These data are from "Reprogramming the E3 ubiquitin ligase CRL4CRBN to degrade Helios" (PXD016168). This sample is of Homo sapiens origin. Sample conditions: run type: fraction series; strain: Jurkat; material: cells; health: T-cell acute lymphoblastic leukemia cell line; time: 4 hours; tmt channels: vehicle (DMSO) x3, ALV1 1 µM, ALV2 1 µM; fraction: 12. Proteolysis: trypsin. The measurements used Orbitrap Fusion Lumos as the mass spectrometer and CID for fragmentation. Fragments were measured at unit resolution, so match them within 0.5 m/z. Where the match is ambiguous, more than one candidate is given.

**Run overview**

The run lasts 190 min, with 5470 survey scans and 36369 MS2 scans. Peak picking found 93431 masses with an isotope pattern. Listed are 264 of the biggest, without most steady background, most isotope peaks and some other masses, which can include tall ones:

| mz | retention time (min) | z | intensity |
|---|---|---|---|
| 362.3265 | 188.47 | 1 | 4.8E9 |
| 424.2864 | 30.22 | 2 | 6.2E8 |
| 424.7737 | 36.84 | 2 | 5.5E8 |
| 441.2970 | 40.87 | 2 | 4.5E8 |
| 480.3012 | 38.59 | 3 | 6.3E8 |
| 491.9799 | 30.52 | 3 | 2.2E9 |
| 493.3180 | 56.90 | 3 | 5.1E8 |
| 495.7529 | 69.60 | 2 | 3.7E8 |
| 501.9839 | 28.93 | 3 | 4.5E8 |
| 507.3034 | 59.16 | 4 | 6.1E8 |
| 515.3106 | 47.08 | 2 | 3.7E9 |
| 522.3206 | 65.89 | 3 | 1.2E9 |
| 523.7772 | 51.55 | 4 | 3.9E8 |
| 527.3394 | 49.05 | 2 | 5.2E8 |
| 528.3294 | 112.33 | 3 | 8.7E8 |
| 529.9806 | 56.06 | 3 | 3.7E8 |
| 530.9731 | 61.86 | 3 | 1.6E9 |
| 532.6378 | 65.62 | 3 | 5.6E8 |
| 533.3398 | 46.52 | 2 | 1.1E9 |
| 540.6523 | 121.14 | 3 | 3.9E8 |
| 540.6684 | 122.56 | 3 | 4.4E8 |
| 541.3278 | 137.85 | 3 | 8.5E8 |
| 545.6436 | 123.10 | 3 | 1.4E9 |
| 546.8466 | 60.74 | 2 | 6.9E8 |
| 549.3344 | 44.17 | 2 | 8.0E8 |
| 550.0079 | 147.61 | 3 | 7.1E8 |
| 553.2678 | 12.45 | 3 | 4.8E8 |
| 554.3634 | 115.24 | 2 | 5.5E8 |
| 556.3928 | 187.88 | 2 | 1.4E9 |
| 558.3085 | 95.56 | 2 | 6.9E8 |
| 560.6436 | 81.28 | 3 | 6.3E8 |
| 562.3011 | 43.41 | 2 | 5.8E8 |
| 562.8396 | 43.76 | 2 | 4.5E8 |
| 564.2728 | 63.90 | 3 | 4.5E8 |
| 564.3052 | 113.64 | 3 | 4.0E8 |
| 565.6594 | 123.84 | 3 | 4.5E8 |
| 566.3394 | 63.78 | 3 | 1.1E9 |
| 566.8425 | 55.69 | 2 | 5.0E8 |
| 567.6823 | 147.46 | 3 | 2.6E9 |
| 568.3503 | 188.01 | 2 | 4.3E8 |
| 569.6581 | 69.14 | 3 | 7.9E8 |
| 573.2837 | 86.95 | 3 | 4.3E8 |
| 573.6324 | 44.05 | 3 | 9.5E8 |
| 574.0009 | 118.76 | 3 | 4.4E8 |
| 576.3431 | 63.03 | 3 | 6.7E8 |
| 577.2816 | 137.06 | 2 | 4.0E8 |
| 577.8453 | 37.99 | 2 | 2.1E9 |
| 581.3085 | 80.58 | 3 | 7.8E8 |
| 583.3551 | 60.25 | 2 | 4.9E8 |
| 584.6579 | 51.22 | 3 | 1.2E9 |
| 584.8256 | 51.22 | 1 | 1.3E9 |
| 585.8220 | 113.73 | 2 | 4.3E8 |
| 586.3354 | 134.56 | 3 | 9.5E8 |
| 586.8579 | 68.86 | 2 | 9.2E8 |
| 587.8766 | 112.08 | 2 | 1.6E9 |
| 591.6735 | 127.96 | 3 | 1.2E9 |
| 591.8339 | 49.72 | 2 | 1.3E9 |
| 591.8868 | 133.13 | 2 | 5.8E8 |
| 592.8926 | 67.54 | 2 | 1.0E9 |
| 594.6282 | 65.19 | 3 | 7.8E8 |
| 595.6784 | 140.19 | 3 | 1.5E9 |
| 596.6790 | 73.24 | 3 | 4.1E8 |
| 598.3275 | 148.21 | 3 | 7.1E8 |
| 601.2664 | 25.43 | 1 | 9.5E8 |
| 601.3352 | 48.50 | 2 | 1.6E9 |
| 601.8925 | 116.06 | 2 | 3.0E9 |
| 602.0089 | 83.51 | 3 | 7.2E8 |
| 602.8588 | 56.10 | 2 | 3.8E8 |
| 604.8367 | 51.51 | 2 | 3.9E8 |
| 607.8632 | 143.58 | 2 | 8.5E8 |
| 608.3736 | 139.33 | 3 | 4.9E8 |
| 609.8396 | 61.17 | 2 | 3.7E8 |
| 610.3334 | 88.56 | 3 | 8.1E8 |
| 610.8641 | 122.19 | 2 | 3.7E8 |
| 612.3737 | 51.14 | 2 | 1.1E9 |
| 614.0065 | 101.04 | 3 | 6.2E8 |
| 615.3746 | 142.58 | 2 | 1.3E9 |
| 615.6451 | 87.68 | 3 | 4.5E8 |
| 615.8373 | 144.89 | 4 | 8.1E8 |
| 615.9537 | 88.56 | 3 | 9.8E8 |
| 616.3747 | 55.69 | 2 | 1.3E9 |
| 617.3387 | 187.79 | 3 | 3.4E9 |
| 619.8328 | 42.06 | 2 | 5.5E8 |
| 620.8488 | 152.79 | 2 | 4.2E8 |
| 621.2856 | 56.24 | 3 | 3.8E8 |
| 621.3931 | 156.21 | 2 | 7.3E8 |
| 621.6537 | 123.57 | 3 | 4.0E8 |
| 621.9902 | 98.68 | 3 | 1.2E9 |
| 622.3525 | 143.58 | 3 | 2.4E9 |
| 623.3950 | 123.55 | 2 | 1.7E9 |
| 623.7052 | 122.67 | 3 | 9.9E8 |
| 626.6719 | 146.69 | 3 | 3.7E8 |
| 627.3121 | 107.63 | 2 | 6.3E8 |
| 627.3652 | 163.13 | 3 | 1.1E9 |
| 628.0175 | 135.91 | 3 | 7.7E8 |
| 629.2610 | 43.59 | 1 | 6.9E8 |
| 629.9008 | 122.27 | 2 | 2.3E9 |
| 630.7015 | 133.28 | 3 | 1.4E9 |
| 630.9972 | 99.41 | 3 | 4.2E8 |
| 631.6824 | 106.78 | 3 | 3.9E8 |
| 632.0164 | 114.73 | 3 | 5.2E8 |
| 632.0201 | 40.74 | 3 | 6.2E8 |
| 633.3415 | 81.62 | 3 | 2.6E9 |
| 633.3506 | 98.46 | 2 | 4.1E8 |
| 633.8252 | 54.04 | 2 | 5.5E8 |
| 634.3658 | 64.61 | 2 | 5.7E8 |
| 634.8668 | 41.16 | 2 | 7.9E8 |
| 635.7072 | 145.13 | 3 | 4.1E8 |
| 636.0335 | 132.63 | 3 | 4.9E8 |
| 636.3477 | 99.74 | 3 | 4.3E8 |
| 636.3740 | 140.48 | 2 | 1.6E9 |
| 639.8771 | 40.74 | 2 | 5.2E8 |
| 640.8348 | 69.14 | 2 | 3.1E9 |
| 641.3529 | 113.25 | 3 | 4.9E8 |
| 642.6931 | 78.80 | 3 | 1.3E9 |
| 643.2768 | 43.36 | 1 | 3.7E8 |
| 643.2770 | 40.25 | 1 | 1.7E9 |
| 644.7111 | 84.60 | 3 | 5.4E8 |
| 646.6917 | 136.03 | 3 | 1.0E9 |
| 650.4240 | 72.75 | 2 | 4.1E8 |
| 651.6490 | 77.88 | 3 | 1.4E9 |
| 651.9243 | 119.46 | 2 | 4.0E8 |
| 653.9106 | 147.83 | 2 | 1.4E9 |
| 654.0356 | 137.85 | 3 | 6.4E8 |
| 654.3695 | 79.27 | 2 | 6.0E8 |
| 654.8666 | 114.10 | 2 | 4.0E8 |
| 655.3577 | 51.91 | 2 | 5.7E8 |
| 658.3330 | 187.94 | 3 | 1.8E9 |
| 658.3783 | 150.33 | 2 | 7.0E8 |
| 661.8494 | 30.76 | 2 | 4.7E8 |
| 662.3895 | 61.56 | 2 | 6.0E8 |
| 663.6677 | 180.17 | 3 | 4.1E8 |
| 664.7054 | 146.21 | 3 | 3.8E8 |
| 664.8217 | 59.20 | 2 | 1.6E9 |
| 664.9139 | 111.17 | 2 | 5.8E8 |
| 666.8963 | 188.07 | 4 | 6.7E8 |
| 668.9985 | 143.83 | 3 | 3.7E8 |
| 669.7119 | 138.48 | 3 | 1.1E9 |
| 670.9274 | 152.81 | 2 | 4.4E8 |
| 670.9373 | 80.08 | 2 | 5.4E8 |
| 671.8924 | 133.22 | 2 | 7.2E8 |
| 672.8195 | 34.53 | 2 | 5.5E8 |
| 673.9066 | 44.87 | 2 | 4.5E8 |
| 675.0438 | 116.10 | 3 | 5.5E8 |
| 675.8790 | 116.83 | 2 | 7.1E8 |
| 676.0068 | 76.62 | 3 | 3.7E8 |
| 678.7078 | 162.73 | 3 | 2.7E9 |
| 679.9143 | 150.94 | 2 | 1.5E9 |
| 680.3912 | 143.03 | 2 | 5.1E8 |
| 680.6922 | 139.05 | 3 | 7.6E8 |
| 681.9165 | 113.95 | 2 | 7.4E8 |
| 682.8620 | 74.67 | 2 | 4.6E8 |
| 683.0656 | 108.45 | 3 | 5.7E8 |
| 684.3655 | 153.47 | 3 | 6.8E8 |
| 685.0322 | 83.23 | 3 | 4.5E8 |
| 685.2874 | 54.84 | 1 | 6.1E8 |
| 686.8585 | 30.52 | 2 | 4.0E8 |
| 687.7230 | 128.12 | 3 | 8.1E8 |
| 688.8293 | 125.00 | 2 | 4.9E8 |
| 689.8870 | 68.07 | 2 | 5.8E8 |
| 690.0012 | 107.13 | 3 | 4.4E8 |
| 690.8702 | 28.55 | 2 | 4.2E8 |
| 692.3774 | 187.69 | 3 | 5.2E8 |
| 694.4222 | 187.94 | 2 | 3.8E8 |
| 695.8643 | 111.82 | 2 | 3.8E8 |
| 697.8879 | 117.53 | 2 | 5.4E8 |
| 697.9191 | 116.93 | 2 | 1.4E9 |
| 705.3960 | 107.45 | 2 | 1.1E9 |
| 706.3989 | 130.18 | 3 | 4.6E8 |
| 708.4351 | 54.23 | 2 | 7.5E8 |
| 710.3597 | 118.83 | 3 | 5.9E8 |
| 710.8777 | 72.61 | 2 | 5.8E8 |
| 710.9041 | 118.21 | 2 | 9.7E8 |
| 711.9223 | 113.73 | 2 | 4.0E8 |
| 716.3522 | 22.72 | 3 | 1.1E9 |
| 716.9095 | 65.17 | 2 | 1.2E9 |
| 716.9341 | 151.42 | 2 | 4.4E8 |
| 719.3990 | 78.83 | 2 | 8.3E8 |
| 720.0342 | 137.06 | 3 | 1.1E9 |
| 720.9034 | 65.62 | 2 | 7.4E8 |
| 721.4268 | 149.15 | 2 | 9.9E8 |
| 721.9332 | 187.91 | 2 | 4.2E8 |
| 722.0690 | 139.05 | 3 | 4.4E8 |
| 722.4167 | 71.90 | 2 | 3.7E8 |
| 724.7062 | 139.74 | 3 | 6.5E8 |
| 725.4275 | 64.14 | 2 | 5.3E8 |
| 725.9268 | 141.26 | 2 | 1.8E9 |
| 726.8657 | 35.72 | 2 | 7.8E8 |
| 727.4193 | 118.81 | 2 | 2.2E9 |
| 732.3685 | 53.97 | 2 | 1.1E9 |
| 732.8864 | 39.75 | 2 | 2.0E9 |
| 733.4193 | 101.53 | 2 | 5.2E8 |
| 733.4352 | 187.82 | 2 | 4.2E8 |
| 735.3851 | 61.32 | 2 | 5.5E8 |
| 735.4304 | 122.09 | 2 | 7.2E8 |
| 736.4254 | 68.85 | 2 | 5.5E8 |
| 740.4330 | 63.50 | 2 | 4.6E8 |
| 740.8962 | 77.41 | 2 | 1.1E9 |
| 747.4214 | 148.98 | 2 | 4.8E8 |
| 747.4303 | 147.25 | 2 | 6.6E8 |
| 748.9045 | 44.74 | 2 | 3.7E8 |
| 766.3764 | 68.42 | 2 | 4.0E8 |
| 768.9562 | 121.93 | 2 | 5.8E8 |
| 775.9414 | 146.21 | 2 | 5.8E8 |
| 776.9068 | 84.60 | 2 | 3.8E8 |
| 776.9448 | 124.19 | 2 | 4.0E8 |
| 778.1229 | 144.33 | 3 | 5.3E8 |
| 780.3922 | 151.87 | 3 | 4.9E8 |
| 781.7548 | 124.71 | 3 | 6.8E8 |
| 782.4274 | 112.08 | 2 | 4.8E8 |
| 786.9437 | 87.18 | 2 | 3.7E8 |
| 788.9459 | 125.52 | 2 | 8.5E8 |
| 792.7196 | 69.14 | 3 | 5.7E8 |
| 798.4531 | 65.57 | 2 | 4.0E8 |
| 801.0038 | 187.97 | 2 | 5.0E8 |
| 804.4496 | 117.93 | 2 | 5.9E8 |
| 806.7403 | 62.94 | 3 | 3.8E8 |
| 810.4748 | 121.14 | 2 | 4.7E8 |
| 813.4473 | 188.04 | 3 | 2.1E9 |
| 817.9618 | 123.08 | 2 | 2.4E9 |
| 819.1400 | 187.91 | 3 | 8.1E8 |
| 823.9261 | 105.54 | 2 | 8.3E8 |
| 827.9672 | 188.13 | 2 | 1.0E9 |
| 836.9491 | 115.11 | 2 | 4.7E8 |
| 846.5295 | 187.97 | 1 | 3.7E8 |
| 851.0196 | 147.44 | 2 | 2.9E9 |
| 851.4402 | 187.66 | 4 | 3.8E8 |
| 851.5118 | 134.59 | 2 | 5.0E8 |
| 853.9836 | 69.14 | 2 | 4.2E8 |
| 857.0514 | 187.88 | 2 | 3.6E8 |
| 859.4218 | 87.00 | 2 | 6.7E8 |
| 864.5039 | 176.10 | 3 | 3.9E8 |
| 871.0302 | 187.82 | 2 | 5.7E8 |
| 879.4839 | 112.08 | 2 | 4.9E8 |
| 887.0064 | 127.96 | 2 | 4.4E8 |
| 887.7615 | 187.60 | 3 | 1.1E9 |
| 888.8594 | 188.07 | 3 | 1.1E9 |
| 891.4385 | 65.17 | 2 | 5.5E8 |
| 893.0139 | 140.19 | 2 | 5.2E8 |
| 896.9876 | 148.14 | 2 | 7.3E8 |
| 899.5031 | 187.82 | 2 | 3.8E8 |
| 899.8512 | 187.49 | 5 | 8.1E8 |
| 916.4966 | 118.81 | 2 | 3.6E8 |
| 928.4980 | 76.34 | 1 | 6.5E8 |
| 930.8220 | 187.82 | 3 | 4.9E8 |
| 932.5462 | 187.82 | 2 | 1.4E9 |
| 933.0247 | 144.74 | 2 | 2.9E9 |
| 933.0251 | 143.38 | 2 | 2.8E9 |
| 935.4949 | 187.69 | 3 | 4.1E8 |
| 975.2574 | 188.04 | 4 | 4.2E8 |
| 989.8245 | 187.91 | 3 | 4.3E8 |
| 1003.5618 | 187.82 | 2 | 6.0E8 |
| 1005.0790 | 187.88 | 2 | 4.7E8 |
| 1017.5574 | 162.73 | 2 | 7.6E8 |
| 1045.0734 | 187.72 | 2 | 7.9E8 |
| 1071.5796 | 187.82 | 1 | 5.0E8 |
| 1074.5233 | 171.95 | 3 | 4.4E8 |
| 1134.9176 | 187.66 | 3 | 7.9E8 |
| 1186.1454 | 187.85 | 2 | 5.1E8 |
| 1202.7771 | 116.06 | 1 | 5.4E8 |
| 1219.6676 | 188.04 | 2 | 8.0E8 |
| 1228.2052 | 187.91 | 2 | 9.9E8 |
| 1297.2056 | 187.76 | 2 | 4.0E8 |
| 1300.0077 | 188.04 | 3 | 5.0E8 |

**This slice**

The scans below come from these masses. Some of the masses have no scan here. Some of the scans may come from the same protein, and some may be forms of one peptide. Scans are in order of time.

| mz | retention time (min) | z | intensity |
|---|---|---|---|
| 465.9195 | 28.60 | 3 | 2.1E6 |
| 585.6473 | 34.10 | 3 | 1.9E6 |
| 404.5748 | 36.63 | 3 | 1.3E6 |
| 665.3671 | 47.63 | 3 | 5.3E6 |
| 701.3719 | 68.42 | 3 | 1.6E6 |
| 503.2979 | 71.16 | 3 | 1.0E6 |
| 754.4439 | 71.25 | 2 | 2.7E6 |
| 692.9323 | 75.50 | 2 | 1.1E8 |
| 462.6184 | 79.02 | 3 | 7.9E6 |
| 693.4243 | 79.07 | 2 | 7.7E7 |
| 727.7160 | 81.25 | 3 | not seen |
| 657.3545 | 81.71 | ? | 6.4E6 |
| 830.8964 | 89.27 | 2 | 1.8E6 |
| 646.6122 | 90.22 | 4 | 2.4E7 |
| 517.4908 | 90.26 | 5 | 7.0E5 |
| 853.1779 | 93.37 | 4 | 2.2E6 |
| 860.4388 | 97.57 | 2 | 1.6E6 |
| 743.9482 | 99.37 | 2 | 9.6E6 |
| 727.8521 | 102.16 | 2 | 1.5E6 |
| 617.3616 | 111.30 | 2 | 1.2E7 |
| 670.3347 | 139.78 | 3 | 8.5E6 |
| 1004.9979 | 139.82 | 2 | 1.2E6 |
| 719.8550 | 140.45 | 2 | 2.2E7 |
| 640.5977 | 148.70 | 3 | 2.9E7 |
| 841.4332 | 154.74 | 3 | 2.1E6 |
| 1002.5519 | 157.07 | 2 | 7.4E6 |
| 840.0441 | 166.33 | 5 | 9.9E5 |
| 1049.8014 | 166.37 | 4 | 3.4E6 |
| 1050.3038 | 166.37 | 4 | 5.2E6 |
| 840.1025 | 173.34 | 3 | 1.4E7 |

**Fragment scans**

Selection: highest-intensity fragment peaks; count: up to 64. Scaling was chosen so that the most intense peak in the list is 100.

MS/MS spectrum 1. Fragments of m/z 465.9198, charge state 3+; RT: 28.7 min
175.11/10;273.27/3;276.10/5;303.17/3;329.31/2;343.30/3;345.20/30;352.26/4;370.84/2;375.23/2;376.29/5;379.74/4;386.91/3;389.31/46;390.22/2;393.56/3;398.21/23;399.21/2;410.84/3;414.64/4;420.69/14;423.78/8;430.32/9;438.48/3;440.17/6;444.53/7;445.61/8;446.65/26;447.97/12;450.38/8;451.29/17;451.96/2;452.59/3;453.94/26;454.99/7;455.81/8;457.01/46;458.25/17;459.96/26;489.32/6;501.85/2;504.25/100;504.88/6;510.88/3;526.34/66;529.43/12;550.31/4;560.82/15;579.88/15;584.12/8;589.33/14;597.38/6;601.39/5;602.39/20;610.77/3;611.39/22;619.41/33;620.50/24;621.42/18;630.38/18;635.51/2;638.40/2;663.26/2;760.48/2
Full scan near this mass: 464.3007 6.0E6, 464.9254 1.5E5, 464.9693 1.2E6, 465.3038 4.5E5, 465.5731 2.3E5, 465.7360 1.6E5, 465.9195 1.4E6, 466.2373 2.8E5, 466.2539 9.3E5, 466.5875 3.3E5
Sequence: [+229.1629]-DIYRDDITR
Confidence in the match: 0.99
Source protein: Msx2-interacting protein (SPEN, Q96T58)
Fragment ions:
y4 or b6(2+) 504.25
y8(2+) 526.34
y3 or b4(2+) 389.31
y5 619.41
b1 345.20
b5(2+) 446.65
precursor-H2O(3+) 459.96
b8(2+) 611.39
b8-H2O(2+) 602.39
b7(2+) 560.82
y1 175.11
a2 430.32
y2 276.10

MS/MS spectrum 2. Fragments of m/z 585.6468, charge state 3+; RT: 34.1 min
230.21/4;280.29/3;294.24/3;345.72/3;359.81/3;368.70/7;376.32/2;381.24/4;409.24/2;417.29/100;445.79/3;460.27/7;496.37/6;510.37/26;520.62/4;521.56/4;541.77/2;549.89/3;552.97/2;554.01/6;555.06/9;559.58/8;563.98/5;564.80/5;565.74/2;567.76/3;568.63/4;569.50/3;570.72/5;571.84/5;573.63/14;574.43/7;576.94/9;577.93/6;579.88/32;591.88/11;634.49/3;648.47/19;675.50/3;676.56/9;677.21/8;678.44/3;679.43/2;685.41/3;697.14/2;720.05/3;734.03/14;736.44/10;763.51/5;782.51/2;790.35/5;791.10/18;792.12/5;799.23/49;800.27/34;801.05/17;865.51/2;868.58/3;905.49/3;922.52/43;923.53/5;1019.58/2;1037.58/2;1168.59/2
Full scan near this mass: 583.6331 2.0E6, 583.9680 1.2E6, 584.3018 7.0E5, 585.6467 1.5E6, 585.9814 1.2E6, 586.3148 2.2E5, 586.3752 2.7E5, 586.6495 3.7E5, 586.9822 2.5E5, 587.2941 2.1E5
Sequence: [+229.1629]-K[+229.1629]MDGEYLGNNR
Confidence in the match: 0.99
Source protein: Msx2-interacting protein (SPEN, Q96T58)
Fragment ions:
b3(2+) 417.29
y8 922.52
precursor-H2O(3+) 579.88
b5(2+) or y9-H2O(2+) 510.37
b7(2+) 648.47
b10(2+) 791.10
y5 573.63
b9(2+) 734.03
b6(2+) 591.88
y6 736.44
a1 559.58
b8(2+) 677.21
y4 460.27
y6(2+) 368.70
y8 M+1 923.53
y10 1168.59
b5 1019.58
y9 1037.58
y7 865.51

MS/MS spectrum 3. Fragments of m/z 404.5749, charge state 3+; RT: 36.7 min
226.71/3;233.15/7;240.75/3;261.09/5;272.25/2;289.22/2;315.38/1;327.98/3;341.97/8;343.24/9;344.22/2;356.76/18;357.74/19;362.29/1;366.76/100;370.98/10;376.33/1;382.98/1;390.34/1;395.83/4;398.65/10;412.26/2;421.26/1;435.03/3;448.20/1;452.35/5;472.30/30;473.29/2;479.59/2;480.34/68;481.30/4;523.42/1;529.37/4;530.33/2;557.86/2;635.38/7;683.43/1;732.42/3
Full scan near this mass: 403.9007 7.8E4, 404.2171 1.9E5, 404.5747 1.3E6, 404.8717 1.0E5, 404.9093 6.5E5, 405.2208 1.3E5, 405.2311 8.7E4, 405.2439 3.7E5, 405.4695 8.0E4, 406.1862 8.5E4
Sequence: [+229.1629]-LHPYTVPR
Confidence in the match: 0.99
Source protein: Msx2-interacting protein (SPEN, Q96T58)
Fragment ions:
y6(2+) 366.76
b2 480.34
y4 472.30
y6-H2O(2+) 357.74
precursor-H2O(3+) 398.65
b4(2+) 370.98
b1 343.24
y5 635.38
a2 452.35
b2 M+1 481.30
y6 732.42
b2(2+) 240.75
y4 M+1 473.29

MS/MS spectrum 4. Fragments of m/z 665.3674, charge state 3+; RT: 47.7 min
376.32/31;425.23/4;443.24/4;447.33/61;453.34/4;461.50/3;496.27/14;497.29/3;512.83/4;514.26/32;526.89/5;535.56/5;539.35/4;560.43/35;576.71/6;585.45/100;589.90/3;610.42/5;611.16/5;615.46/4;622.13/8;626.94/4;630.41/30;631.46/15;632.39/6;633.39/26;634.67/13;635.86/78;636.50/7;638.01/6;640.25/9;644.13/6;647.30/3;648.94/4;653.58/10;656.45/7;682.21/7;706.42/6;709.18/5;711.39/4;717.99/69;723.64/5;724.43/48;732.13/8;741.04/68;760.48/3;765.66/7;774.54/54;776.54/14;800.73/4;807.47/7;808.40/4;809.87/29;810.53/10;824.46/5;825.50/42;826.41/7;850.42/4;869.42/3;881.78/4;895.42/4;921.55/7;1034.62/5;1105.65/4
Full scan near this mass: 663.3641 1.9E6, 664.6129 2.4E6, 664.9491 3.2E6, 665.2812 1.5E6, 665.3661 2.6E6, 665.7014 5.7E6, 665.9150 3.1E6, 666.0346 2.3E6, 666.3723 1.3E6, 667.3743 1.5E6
Sequence: EQGQAPITPQQGQALAK[+229.1629]
Confidence in the match: 0.99
Source protein: Rho-related GTP-binding protein RhoG (RHOG, P84095)
Fragment ions:
y9(2+) 585.45
y10(2+) 635.86
b14(2+) 717.99
y12(2+) 741.04
y2 447.33
b15(2+) 774.54
b7 724.43
b8 825.50
y3 560.43
b5 514.26
y1 376.32
b16(2+) 809.87
y4 631.46
y13(2+) 776.54
b5-H2O 496.27
b8-H2O 807.47
b8 M+1 826.41
b7-H2O 706.42
y4 M+1 632.39
b4-H2O 425.23
b4 443.24
b11(2+) 589.90

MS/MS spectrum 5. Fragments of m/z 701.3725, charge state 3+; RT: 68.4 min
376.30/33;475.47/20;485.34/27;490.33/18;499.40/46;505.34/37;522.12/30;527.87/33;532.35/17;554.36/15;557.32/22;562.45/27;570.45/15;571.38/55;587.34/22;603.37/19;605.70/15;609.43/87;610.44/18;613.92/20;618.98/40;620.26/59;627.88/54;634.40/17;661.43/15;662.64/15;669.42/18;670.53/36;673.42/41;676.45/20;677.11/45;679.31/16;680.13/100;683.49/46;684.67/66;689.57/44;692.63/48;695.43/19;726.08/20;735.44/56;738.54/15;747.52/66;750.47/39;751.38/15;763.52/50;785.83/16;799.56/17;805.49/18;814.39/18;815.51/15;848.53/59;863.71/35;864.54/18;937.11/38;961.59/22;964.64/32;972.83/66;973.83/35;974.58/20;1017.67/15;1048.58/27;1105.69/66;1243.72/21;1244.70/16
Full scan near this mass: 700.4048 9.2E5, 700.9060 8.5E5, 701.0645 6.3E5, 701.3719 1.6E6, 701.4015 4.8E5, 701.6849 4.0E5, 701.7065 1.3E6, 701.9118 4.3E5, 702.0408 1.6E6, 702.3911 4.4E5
Sequence: [+229.1629]-PGPQPGPHGSLLTEGC[+57.0215]LR
Confidence in the match: 0.99
Source protein: Zinc finger protein 839 (ZNF839, A8K0R7)
Fragment ions:
b4 609.43
y10 1105.69
y14(2+) 747.52
b12(2+) 684.67
y7 848.53
y6 735.44
b10(2+) 571.38
b11(2+) 627.88
b6 763.52
b8(2+) 499.40
y4 505.34
y12(2+) 670.53
b9(2+) 527.87
b17(2+) 964.64
y9 1048.58
b10-H2O(2+) 562.45
y8 961.59
b13-H2O(2+) 726.08
precursor-H2O(3+) 695.43
b4 M+1 610.44
y5 634.40
b14(2+) 799.56
y14-H2O(2+) 738.54
y12-H2O(2+) 661.43

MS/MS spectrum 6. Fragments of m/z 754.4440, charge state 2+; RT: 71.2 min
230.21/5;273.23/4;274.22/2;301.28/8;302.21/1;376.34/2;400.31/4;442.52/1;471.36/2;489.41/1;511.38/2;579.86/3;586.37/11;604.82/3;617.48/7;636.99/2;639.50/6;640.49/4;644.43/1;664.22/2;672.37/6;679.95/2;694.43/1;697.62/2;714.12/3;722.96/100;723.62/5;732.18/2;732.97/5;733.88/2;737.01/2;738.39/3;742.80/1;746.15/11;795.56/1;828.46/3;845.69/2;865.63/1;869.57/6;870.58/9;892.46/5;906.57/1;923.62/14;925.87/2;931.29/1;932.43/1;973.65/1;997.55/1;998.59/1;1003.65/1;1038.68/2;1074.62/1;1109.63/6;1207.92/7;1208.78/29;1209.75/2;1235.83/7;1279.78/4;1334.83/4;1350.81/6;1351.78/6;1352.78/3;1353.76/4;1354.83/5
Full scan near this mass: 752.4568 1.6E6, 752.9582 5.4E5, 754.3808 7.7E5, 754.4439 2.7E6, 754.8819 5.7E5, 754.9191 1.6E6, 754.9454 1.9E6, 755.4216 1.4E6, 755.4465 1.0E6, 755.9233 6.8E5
Sequence: [+229.1629]-APLQPQQIEVR
Confidence in the match: 0.90
Source protein: Msx2-interacting protein (SPEN, Q96T58)
Fragment ions:
b1 301.28
y10 1207.92
y7 869.57
b4 639.50
a1 273.23

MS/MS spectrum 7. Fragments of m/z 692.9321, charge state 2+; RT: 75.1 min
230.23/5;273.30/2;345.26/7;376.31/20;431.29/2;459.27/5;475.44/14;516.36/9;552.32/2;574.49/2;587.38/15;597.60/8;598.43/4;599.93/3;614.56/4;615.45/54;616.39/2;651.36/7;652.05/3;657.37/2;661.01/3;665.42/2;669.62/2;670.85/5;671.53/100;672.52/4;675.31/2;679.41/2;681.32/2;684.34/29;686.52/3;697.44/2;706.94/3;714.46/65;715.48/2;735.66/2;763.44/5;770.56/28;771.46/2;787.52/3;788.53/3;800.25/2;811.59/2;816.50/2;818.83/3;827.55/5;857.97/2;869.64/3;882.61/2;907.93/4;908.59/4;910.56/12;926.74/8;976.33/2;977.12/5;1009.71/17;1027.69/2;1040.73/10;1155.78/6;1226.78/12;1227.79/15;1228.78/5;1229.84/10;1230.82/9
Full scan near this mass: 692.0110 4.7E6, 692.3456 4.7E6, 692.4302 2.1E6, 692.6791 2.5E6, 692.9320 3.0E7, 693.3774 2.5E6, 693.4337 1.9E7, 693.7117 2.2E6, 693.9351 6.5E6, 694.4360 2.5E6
Sequence: [+229.1629]-DNGVVPVVK[+229.1629]
Confidence in the match: 0.99
Source protein: Leucine--tRNA ligase, cytoplasmic (LARS1, Q9P2J5)
Fragment ions:
y4 671.53
b5 714.46
b4 615.45
y5 770.56
y1 376.31
b8 1009.71
a4 587.38
y2 475.44
b7 910.56
y8 1040.73
b3 516.36
y7 926.74
b1 345.26
b2 459.27
y4 M+1 672.52
a5 686.52
y6 869.64
a7 882.61
b6 811.59
y3 574.49
b4 M+1 616.39
y5 M+1 771.46
b5-NH3 697.44
a2 431.29
b5 M+1 715.48

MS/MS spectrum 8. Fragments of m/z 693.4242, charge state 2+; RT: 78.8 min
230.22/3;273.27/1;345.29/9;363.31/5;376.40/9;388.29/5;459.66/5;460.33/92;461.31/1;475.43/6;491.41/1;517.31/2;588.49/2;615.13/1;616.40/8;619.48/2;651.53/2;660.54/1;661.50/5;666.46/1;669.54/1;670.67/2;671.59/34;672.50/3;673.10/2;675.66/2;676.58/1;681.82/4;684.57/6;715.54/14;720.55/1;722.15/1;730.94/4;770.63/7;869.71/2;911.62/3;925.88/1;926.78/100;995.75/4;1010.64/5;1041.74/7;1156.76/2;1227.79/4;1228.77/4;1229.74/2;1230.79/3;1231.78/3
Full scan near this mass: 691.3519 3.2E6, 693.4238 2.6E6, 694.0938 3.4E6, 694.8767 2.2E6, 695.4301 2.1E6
Relative to scan 7, the neutral mass is about 0.98 Da heavier. Recurring here: that scan's b1, y1, y2, y4, y5 and y7.
Sequence: [+229.1629]-DN[+0.9840]GVVPVVK[+229.1629]
Confidence in the match: 0.99
Source protein: Leucine--tRNA ligase, cytoplasmic (LARS1, Q9P2J5)
Fragment ions:
y7 926.78
b2 460.33
y4 671.59
b5 715.54
y1 376.40
b1 345.29
b4 616.40
y8 1041.74
y5 770.63
y2 475.43
precursor-H2O(2+) 684.57
b8 1010.64
b7 911.62
y4 M+1 672.50
a4 588.49
b3 517.31
b2 M+1 461.31

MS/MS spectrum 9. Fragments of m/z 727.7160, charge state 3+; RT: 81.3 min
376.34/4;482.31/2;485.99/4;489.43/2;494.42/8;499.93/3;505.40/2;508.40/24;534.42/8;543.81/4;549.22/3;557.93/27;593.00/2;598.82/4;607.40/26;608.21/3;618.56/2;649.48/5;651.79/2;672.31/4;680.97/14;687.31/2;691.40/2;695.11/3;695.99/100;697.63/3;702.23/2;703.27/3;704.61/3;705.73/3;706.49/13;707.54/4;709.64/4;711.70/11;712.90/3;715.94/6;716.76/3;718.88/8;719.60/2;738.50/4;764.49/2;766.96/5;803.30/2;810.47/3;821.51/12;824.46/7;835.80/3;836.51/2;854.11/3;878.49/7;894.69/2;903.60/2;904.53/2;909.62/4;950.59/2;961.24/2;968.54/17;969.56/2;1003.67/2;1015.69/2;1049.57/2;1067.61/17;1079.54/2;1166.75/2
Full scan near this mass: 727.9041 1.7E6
Sequence: [+229.1629]-FTTNANHVVFN[+0.9840]GDGTK[+229.1629]
Confidence in the match: 0.99
Source protein: WD repeat and HMG-box DNA-binding protein 1 (WDHD1, O75717)
Fragment ions:
b8(2+) 557.93
b9(2+) 607.40
b7(2+) 508.40
y8 1067.61
y7 968.54
b10(2+) 680.97
y5 706.49
y6 821.51
b13(2+) 824.46
b6 878.49
y4 649.48
b12(2+) 766.96
b11(2+) 738.50
y1 376.34
y5 M+1 707.54
y7 M+1 969.56
b7 1015.69
b5 764.49
y9 1166.75

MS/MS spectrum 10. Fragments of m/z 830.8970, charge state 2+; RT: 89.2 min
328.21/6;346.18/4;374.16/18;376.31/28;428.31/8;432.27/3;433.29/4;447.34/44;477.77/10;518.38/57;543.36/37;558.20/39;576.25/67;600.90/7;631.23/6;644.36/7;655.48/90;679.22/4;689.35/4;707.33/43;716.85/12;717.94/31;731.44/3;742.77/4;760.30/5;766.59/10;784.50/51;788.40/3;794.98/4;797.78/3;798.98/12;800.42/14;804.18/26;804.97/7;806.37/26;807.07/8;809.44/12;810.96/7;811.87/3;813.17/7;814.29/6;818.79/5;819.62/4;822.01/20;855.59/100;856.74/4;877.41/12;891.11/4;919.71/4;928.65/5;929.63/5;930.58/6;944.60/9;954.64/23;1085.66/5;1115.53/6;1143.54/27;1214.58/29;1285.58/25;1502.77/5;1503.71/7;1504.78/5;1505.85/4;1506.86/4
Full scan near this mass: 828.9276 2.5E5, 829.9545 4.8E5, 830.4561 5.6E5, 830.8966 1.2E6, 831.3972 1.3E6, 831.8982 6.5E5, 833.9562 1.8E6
Sequence: unassigned

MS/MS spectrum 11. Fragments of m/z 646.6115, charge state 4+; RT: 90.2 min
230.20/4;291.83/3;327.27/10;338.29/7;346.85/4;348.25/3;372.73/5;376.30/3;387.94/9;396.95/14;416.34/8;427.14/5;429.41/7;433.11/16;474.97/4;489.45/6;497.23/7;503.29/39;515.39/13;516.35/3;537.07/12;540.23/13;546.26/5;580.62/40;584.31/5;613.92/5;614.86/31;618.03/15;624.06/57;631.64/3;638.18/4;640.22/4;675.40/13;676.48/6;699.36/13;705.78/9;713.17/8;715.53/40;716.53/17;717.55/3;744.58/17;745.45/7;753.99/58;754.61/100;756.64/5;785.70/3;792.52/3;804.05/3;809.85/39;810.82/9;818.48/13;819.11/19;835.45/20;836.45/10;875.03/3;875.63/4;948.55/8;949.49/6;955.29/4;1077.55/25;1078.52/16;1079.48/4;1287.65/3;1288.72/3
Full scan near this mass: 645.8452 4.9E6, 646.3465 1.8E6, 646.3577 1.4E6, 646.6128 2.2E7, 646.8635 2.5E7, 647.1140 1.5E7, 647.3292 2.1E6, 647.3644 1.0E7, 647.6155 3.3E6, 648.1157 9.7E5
Sequence: [+229.1629]-GEVC[+57.0215]C[+57.0215]IEPLHSK[+229.1629]PELK[+229.1629]
Confidence in the match: 0.99
Source protein: Vacuolar protein sorting-associated protein 8 homolog (VPS8, Q8N3P4)
Fragment ions:
y9(2+) 753.99
b12(3+) 624.06
y6(2+) 580.62
y4 715.53
y9(3+) 503.29
b7 1077.55
b5 835.45
y4 M+1 716.53
b7 M+1 1078.52
b4 675.40
y10(2+) 818.48
b3 515.39
b14(3+) 699.36
y5(2+) 537.07
b5 M+1 836.45
y8(2+) 705.78
b2 416.34
b6 948.55
y2 489.45
b4 M+1 676.48
b11(2+) 756.64
y12(2+) 955.29
y1 376.30
b3 M+1 516.35
b9 1287.65
b9 M+1 1288.72
y11(2+) 875.03

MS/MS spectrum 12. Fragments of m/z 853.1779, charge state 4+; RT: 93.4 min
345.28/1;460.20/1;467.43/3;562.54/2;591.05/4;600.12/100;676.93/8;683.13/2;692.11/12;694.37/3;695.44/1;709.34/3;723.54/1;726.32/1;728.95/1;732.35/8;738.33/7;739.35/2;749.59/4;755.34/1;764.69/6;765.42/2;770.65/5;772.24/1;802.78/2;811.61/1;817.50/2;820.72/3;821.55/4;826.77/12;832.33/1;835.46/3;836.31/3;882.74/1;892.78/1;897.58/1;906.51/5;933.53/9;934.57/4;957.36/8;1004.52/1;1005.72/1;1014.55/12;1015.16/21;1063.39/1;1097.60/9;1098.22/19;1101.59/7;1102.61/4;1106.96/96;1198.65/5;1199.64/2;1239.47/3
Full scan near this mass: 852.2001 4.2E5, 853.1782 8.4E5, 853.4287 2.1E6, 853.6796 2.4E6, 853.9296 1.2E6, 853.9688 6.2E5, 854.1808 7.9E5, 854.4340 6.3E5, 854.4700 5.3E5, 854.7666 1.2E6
Sequence: [+229.1629]-DPTTPTVHLHDVQLEDPSPPAPAAPHTGPEG
Confidence in the match: 0.90
Source protein: Zinc finger protein 142 (ZNF142, P52746)
Fragment ions:
y13(2+) 600.12
b18(2+) 1106.96
y15(2+) 692.11
b21(3+) 826.77
b16(2+) 1014.55
b18-H2O(2+) 1097.60
y10 933.53
b16(3+) 676.93
b15(2+) 957.36
y12 1101.59
y13 1198.65
y16(2+) 749.59
y12 M+1 1102.61
b21(2+) 1239.47
y7 694.37
y10(2+) 467.43
y13 M+1 1199.64
y8 765.42
y7 M+1 695.44

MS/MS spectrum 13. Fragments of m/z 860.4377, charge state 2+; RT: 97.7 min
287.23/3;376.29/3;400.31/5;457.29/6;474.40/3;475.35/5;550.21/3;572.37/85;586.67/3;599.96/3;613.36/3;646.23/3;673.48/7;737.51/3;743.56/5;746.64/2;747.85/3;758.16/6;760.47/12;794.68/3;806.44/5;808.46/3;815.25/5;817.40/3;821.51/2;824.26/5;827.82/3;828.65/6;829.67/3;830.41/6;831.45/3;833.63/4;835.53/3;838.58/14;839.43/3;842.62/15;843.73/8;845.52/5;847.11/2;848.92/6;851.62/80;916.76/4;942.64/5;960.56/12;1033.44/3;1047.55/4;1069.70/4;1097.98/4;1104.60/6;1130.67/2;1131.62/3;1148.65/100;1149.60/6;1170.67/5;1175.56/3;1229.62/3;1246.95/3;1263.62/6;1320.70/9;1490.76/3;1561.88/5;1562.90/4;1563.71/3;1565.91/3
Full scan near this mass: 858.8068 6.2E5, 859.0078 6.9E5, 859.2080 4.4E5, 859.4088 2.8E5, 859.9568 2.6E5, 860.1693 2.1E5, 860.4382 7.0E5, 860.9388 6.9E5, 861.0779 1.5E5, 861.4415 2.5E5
Sequence: [+229.1629]-GLGN[+0.9840]TWTPIC[+57.0215]NTR
Confidence in the match: 0.99
Source protein: WD repeat and HMG-box DNA-binding protein 1 (WDHD1, O75717)
Fragment ions:
y9 1148.65
b4 572.37
precursor-H2O(2+) 851.62
b6-NH3 842.62
b7 960.56
y6 760.47
y11 1320.70
b6-NH3 M+1 843.73
b5 673.48
y9 M+1 1149.60
y10 1263.62
b3 457.29
b9 1170.67
b2 400.31
b7-H2O 942.64
y8 1047.55
y4 550.21
y9-NH3 1131.62
b1 287.23
y9-H2O 1130.67

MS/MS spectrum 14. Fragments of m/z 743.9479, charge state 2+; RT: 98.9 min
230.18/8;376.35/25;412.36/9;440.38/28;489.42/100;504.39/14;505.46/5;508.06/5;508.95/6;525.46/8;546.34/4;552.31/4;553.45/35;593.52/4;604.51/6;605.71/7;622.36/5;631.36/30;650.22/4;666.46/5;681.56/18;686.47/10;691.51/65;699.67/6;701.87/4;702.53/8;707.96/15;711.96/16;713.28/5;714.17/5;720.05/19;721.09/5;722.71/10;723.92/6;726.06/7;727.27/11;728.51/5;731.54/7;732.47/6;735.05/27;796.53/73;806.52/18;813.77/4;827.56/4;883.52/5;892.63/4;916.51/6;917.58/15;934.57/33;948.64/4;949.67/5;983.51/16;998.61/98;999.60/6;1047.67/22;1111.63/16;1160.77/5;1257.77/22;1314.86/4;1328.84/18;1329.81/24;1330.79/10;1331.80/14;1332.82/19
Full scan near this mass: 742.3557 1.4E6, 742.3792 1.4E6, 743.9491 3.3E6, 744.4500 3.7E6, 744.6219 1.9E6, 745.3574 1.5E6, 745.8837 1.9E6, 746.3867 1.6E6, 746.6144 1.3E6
Sequence: [+229.1629]-PLIQDSDLK[+229.1629]
Confidence in the match: 0.99
Source protein: Little elongation complex subunit 2 (ICE2, Q659A1)
Fragment ions:
y2 489.42
b7 998.61
b5 796.53
y4 691.51
b3 553.45
y6 934.57
b2 440.38
precursor-H2O(2+) 735.05
y1 376.35
y7 1047.67
b4 681.56
y5 806.52
b8 1111.63
y6-NH3 917.58
a2 412.36
a3 525.46
y3 604.51
y6-H2O 916.51
b7 M+1 999.60
b6 883.52
y8 1160.77

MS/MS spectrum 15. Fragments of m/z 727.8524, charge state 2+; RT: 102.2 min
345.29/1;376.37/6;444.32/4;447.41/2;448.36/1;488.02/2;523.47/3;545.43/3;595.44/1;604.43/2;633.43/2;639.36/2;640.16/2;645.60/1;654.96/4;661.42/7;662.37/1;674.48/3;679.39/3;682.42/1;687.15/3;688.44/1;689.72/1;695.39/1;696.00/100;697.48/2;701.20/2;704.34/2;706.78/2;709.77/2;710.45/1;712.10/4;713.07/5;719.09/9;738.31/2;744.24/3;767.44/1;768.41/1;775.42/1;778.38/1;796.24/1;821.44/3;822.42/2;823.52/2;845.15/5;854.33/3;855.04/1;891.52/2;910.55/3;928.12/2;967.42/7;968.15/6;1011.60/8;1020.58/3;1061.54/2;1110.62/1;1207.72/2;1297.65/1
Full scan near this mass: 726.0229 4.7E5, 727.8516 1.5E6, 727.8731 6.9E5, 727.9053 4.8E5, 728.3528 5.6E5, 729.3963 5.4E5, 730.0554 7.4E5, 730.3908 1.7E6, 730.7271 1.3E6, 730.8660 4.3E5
Sequence: [+229.1629]-DC[+57.0215]SWIEM[+15.9949]IR
Confidence in the match: 0.90
Source protein: Testis-expressed protein 10 (TEX10, Q9NXF1)
Fragment ions:
precursor-H2O(2+) 719.09
b6 1020.58

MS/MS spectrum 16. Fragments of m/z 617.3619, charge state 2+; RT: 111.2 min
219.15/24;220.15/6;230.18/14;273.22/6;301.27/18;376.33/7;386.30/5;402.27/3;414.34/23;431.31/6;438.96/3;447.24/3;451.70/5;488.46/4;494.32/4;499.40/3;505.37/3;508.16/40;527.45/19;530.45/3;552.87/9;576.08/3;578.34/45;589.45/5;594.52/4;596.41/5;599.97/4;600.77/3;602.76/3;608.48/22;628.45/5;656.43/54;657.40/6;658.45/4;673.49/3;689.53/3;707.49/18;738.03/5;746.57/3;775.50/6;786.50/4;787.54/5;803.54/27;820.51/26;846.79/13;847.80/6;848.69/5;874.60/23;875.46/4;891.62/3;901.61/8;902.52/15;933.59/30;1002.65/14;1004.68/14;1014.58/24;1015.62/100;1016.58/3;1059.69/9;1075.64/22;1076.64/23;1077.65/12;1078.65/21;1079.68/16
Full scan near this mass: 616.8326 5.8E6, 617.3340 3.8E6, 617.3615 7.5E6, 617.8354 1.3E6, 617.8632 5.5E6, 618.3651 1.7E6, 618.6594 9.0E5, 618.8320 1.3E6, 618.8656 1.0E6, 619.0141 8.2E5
Sequence: [+229.1629]-ALLEFAQGR
Confidence in the match: 0.99
Source protein: DNA-directed RNA polymerase, mitochondrial (POLRMT, O00411)
Fragment ions:
b4 656.43
y5 578.34
y8 933.59
b5 803.54
y7 820.51
b6 874.60
b2 414.34
precursor-H2O(2+) 608.48
b3 527.45
b1 301.27
y6 707.49
b7 1002.65
b8 1059.69
b4 M+1 657.40
a1 273.22
y4 431.31
a2 386.30
a4 628.45
b6 M+1 875.46
a3 499.40

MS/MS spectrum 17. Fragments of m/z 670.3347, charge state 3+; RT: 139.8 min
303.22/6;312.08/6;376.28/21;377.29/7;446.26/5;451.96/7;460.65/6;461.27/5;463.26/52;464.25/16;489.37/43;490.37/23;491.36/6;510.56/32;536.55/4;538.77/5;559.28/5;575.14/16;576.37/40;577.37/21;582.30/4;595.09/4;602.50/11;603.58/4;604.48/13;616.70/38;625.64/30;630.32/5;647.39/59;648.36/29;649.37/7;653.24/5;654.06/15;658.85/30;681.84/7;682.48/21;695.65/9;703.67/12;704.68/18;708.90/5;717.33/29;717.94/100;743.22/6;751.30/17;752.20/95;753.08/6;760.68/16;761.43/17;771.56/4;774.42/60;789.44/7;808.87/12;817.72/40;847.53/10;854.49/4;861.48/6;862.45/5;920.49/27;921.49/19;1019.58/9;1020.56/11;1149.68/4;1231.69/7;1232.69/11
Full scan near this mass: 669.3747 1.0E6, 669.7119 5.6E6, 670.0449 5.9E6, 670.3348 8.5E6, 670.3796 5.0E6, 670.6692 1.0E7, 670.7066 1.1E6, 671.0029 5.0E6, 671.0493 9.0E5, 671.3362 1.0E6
Sequence: [+229.1629]-DVEDTMVETIALC[+57.0215]QR
Confidence in the match: 0.99
Source protein: Vacuolar protein sorting-associated protein 8 homolog (VPS8, Q8N3P4)
Fragment ions:
y5 647.39
y3 463.26
y4 576.37
b9-H2O(2+) 616.70
b7(2+) 510.56
b9(2+) 625.64
y5 M+1 648.36
b11(2+) 717.33
b6 920.49
b6 M+1 921.49
a5 761.43
b8(2+) 575.14
y3 M+1 464.25
y6 760.68
b7 1019.58
b9-H2O 1231.69
b5 789.44
b10(2+) 681.84
y7 861.48
y2 303.22
y5-NH3 630.32
y3-NH3 446.26
y4-NH3 559.28
b5-H2O 771.56

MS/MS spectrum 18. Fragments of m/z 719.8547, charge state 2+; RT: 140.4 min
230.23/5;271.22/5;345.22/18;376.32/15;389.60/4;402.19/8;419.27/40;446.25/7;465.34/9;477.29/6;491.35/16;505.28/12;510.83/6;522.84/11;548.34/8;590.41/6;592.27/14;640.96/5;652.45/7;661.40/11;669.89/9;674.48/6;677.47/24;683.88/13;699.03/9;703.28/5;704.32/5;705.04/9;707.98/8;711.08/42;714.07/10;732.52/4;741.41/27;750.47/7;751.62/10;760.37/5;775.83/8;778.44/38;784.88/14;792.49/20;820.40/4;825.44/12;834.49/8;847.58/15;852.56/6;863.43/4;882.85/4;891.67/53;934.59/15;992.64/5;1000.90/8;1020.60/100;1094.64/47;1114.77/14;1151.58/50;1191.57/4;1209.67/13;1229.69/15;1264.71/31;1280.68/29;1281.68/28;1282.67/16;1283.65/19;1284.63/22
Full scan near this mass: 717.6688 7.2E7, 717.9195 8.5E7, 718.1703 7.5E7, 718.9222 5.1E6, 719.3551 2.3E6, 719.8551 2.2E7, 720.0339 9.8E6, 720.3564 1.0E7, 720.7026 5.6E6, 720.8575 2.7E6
Sequence: [+229.1629]-DC[+57.0215]SWIEMIR
Confidence in the match: 0.99
Source protein: Testis-expressed protein 10 (TEX10, Q9NXF1)
Fragment ions:
b6 1020.60
b5 891.67
b7 1151.58
y8 1094.64
precursor-H2O(2+) 711.08
y3 419.27
b4 778.44
b8 1264.71
b1 345.22
y6 847.58
y7 934.59
b3 592.27
b2 505.28
y5 661.40
y4 548.34
a4 750.47
a2 477.29
a6 992.64
y2-NH3 271.22
b4-H2O 760.37
a5 863.43

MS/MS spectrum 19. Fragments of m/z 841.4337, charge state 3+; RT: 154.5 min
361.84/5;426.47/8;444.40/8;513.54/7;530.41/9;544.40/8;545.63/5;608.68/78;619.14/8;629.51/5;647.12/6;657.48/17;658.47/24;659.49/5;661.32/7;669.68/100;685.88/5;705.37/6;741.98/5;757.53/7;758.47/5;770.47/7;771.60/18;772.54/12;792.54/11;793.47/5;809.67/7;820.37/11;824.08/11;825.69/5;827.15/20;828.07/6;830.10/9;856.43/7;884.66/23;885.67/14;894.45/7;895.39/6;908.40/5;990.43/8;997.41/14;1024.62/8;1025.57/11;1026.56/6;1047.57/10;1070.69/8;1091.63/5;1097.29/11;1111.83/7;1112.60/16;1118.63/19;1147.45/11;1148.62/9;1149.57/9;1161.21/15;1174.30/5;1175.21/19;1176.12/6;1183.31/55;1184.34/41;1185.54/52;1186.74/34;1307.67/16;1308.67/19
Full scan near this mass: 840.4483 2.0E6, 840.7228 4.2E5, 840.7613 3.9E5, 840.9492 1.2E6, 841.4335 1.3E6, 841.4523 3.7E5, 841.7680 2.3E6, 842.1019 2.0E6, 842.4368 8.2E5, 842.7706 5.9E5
Sequence: [+229.1629]-TVNLNLWDTAGQEEYDRLR
Confidence in the match: 0.99
Source protein: Rho-related GTP-binding protein RhoG (RHOG, P84095)
Fragment ions:
y11(2+) 669.68
b8 1185.54
b8 M+1 1186.74
b6 884.66
b5 771.60
b4 657.48
b6 M+1 885.67
y13(2+) 820.37
y3 444.40
y10(2+) 619.14
b3 544.40
b7 1070.69
y5-NH3 705.37
y5(2+) 361.84
a4 629.51
y8-NH3 1091.63

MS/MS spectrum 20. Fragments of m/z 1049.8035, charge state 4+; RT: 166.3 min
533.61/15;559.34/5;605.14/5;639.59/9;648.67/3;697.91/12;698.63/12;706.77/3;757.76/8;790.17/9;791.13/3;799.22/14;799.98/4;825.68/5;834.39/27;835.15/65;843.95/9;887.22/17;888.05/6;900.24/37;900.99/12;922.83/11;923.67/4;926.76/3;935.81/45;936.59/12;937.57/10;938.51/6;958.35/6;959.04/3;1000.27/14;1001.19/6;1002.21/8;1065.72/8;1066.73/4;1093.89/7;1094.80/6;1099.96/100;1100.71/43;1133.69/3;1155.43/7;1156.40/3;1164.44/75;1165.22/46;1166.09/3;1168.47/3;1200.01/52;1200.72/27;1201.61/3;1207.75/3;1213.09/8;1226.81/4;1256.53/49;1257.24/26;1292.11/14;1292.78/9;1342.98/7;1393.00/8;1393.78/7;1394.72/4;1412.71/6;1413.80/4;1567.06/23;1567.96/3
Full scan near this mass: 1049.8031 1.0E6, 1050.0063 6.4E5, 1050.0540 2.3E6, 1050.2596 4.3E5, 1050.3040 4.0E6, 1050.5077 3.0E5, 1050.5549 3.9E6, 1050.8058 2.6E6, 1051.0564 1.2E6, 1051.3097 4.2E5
Sequence: [+229.1629]-YVSATSVTSTSVTTAIAEPVSAAPC[+57.0215]LHEAPPPPVDSK[+229.1629]
Confidence in the match: 0.90
Source protein: Msx2-interacting protein (SPEN, Q96T58)
Fragment ions:
y19(2+) 1099.96
y20(2+) 1164.44
y21(2+) 1200.01
y22(2+) 1256.53
b17(2+) 935.81
b16(2+) 900.24
y14(2+) 887.22
y8(2+) 533.61
b18(2+) 1000.27
y23(2+) 1292.11
y15(2+) or y25-H2O(3+) 922.83
y25(2+) 1393.00
b23(2+) 1213.09
y8 1065.72
b12 1412.71
y8 M+1 1066.73
b12 M+1 1413.80
b10 1226.81

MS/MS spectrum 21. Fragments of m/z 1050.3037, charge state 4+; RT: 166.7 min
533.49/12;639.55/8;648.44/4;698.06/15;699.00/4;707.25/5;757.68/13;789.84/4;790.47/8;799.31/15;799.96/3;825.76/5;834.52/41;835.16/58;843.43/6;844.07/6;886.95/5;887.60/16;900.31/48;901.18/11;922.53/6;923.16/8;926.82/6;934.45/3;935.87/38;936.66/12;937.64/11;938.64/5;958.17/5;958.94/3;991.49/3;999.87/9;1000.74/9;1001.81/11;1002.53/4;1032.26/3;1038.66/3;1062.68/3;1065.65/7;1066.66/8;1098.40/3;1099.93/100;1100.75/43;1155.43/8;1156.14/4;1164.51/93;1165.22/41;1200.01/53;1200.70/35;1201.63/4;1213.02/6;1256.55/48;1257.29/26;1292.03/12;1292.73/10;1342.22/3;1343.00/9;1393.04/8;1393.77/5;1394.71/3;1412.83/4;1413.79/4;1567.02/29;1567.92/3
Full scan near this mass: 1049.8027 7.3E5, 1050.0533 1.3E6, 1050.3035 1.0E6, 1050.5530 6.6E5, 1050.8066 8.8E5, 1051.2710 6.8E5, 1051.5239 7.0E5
Sequence: [+229.1629]-YVSATSVTSTSVTTAIAEPVSAAPC[+57.0215]LHEAPPPPVDSK[+229.1629] via the M+2 peak
Confidence in the match: 0.90
Source protein: Msx2-interacting protein (SPEN, Q96T58)
Fragment ions:
y19(2+) 1099.93
y20(2+) 1164.51
y21(2+) 1200.01
y22(2+) 1256.55
y8(2+) 533.49
y23(2+) 1292.03
y17(2+) 1001.81
b18(2+) 999.87
y20-H2O(2+) or y20-NH3(2+) 1155.43
y25(2+) 1393.04
y8 1065.65
y15(2+) 922.53
y16(2+) 958.17
y14(2+) 886.95
b12 M+1 1413.79
b12 1412.83
b8 1038.66
y24(2+) 1342.22

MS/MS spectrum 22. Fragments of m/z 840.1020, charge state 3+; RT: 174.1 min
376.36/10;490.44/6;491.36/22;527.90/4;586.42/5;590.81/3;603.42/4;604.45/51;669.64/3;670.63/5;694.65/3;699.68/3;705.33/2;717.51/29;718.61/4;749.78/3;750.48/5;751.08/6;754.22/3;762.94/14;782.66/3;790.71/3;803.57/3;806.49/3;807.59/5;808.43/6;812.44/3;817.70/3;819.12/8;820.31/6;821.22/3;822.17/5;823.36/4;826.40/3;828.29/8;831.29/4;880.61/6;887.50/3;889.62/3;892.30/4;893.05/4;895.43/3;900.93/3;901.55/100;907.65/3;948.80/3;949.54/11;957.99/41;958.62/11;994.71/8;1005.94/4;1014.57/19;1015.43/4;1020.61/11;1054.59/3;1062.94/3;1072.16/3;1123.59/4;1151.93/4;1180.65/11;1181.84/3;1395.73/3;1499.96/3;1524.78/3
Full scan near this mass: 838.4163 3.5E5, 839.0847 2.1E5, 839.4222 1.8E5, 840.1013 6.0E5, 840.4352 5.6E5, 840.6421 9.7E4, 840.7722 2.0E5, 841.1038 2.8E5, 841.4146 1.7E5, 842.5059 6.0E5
Sequence: [+229.1629]-IFSQDSLC[+57.0215]SQENYIIDK[+229.1629]
Confidence in the match: 0.99
Source protein: R3H domain-containing protein 1 (R3HDM1, Q15032)
Fragment ions:
b13(2+) 901.55
y3 604.45
b14(2+) 957.99
y4 717.51
y2 491.36
b15(2+) 1014.57
b11(2+) 762.94
b8 1180.65
b7 1020.61
y1 376.36
y6 994.71
b2 490.44
y5 880.61
y3-H2O 586.42
y4 M+1 718.61
y7 1123.59
b11 1524.78
b5-NH3 803.57
b10 1395.73
b16(2+) 1072.16
y11(2+) 806.49
b6-H2O 889.62
b8(2+) 590.81
b8 M+1 1181.84

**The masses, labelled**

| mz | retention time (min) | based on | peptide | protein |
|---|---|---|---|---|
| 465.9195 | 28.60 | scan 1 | [+229.1629]-DIYRDDITR | SPEN |
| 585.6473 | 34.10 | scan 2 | [+229.1629]-K[+229.1629]MDGEYLGNNR | SPEN |
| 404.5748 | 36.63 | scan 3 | [+229.1629]-LHPYTVPR | SPEN |
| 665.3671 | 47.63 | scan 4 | EQGQAPITPQQGQALAK[+229.1629] | RHOG |
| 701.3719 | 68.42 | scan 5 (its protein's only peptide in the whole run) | [+229.1629]-PGPQPGPHGSLLTEGC[+57.0215]LR | ZNF839 (rests on one peptide) |
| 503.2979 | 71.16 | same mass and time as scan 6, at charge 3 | [+229.1629]-APLQPQQIEVR | SPEN |
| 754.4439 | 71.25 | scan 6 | [+229.1629]-APLQPQQIEVR | SPEN |
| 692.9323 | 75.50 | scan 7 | [+229.1629]-DNGVVPVVK[+229.1629] | LARS1 |
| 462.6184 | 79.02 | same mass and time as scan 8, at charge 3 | [+229.1629]-DN[+0.9840]GVVPVVK[+229.1629] | LARS1 |
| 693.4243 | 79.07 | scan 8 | [+229.1629]-DN[+0.9840]GVVPVVK[+229.1629] | LARS1 |
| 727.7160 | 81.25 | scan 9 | [+229.1629]-FTTNANHVVFN[+0.9840]GDGTK[+229.1629] | WDHD1 |
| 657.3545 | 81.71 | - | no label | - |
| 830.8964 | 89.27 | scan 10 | no label | - |
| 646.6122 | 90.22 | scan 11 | [+229.1629]-GEVC[+57.0215]C[+57.0215]IEPLHSK[+229.1629]PELK[+229.1629] | VPS8 |
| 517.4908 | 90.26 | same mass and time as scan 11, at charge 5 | [+229.1629]-GEVC[+57.0215]C[+57.0215]IEPLHSK[+229.1629]PELK[+229.1629] | VPS8 |
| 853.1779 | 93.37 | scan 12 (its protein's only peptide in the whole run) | [+229.1629]-DPTTPTVHLHDVQLEDPSPPAPAAPHTGPEG | ZNF142 (rests on one peptide) |
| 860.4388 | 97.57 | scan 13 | [+229.1629]-GLGN[+0.9840]TWTPIC[+57.0215]NTR | WDHD1 |
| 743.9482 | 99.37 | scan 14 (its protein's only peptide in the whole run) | [+229.1629]-PLIQDSDLK[+229.1629] | ICE2 (rests on one peptide) |
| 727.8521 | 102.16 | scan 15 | [+229.1629]-DC[+57.0215]SWIEM[+15.9949]IR | TEX10 |
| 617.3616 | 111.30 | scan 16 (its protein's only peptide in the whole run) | [+229.1629]-ALLEFAQGR | POLRMT (rests on one peptide) |
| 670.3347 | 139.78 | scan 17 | [+229.1629]-DVEDTMVETIALC[+57.0215]QR | VPS8 |
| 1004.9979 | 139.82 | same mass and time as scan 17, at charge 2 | [+229.1629]-DVEDTMVETIALC[+57.0215]QR | VPS8 |
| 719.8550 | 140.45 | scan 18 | [+229.1629]-DC[+57.0215]SWIEMIR | TEX10 |
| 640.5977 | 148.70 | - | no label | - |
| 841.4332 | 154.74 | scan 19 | [+229.1629]-TVNLNLWDTAGQEEYDRLR | RHOG |
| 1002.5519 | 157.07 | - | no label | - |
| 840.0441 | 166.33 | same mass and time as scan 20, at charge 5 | [+229.1629]-YVSATSVTSTSVTTAIAEPVSAAPC[+57.0215]LHEAPPPPVDSK[+229.1629] | SPEN |
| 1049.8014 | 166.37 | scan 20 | [+229.1629]-YVSATSVTSTSVTTAIAEPVSAAPC[+57.0215]LHEAPPPPVDSK[+229.1629] | SPEN |
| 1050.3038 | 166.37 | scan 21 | [+229.1629]-YVSATSVTSTSVTTAIAEPVSAAPC[+57.0215]LHEAPPPPVDSK[+229.1629] via the M+2 peak | SPEN |
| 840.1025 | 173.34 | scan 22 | [+229.1629]-IFSQDSLC[+57.0215]SQENYIIDK[+229.1629] | R3HDM1 |

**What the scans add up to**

- Scans 1, 2, 3, 6, 20 and 21: 5 peptides of Msx2-interacting protein (SPEN, Q96T58). These scans cover residues 218-226, 495-505, 2543-2579, 3122-3132 and 3186-3193 of its 3664 residues.
- Scans 4 and 19: 2 peptides of Rho-related GTP-binding protein RhoG (RHOG, P84095). These scans cover residues 50-68 and 131-147 of its 191 residues.
- Scans 9 and 13: 2 peptides of WD repeat and HMG-box DNA-binding protein 1 (WDHD1, O75717). These scans cover residues 93-108 and 653-665 of its 1129 residues.
- Scans 11 and 17: 2 peptides of Vacuolar protein sorting-associated protein 8 homolog (VPS8, Q8N3P4). These scans cover residues 293-308 and 1115-1129 of its 1428 residues.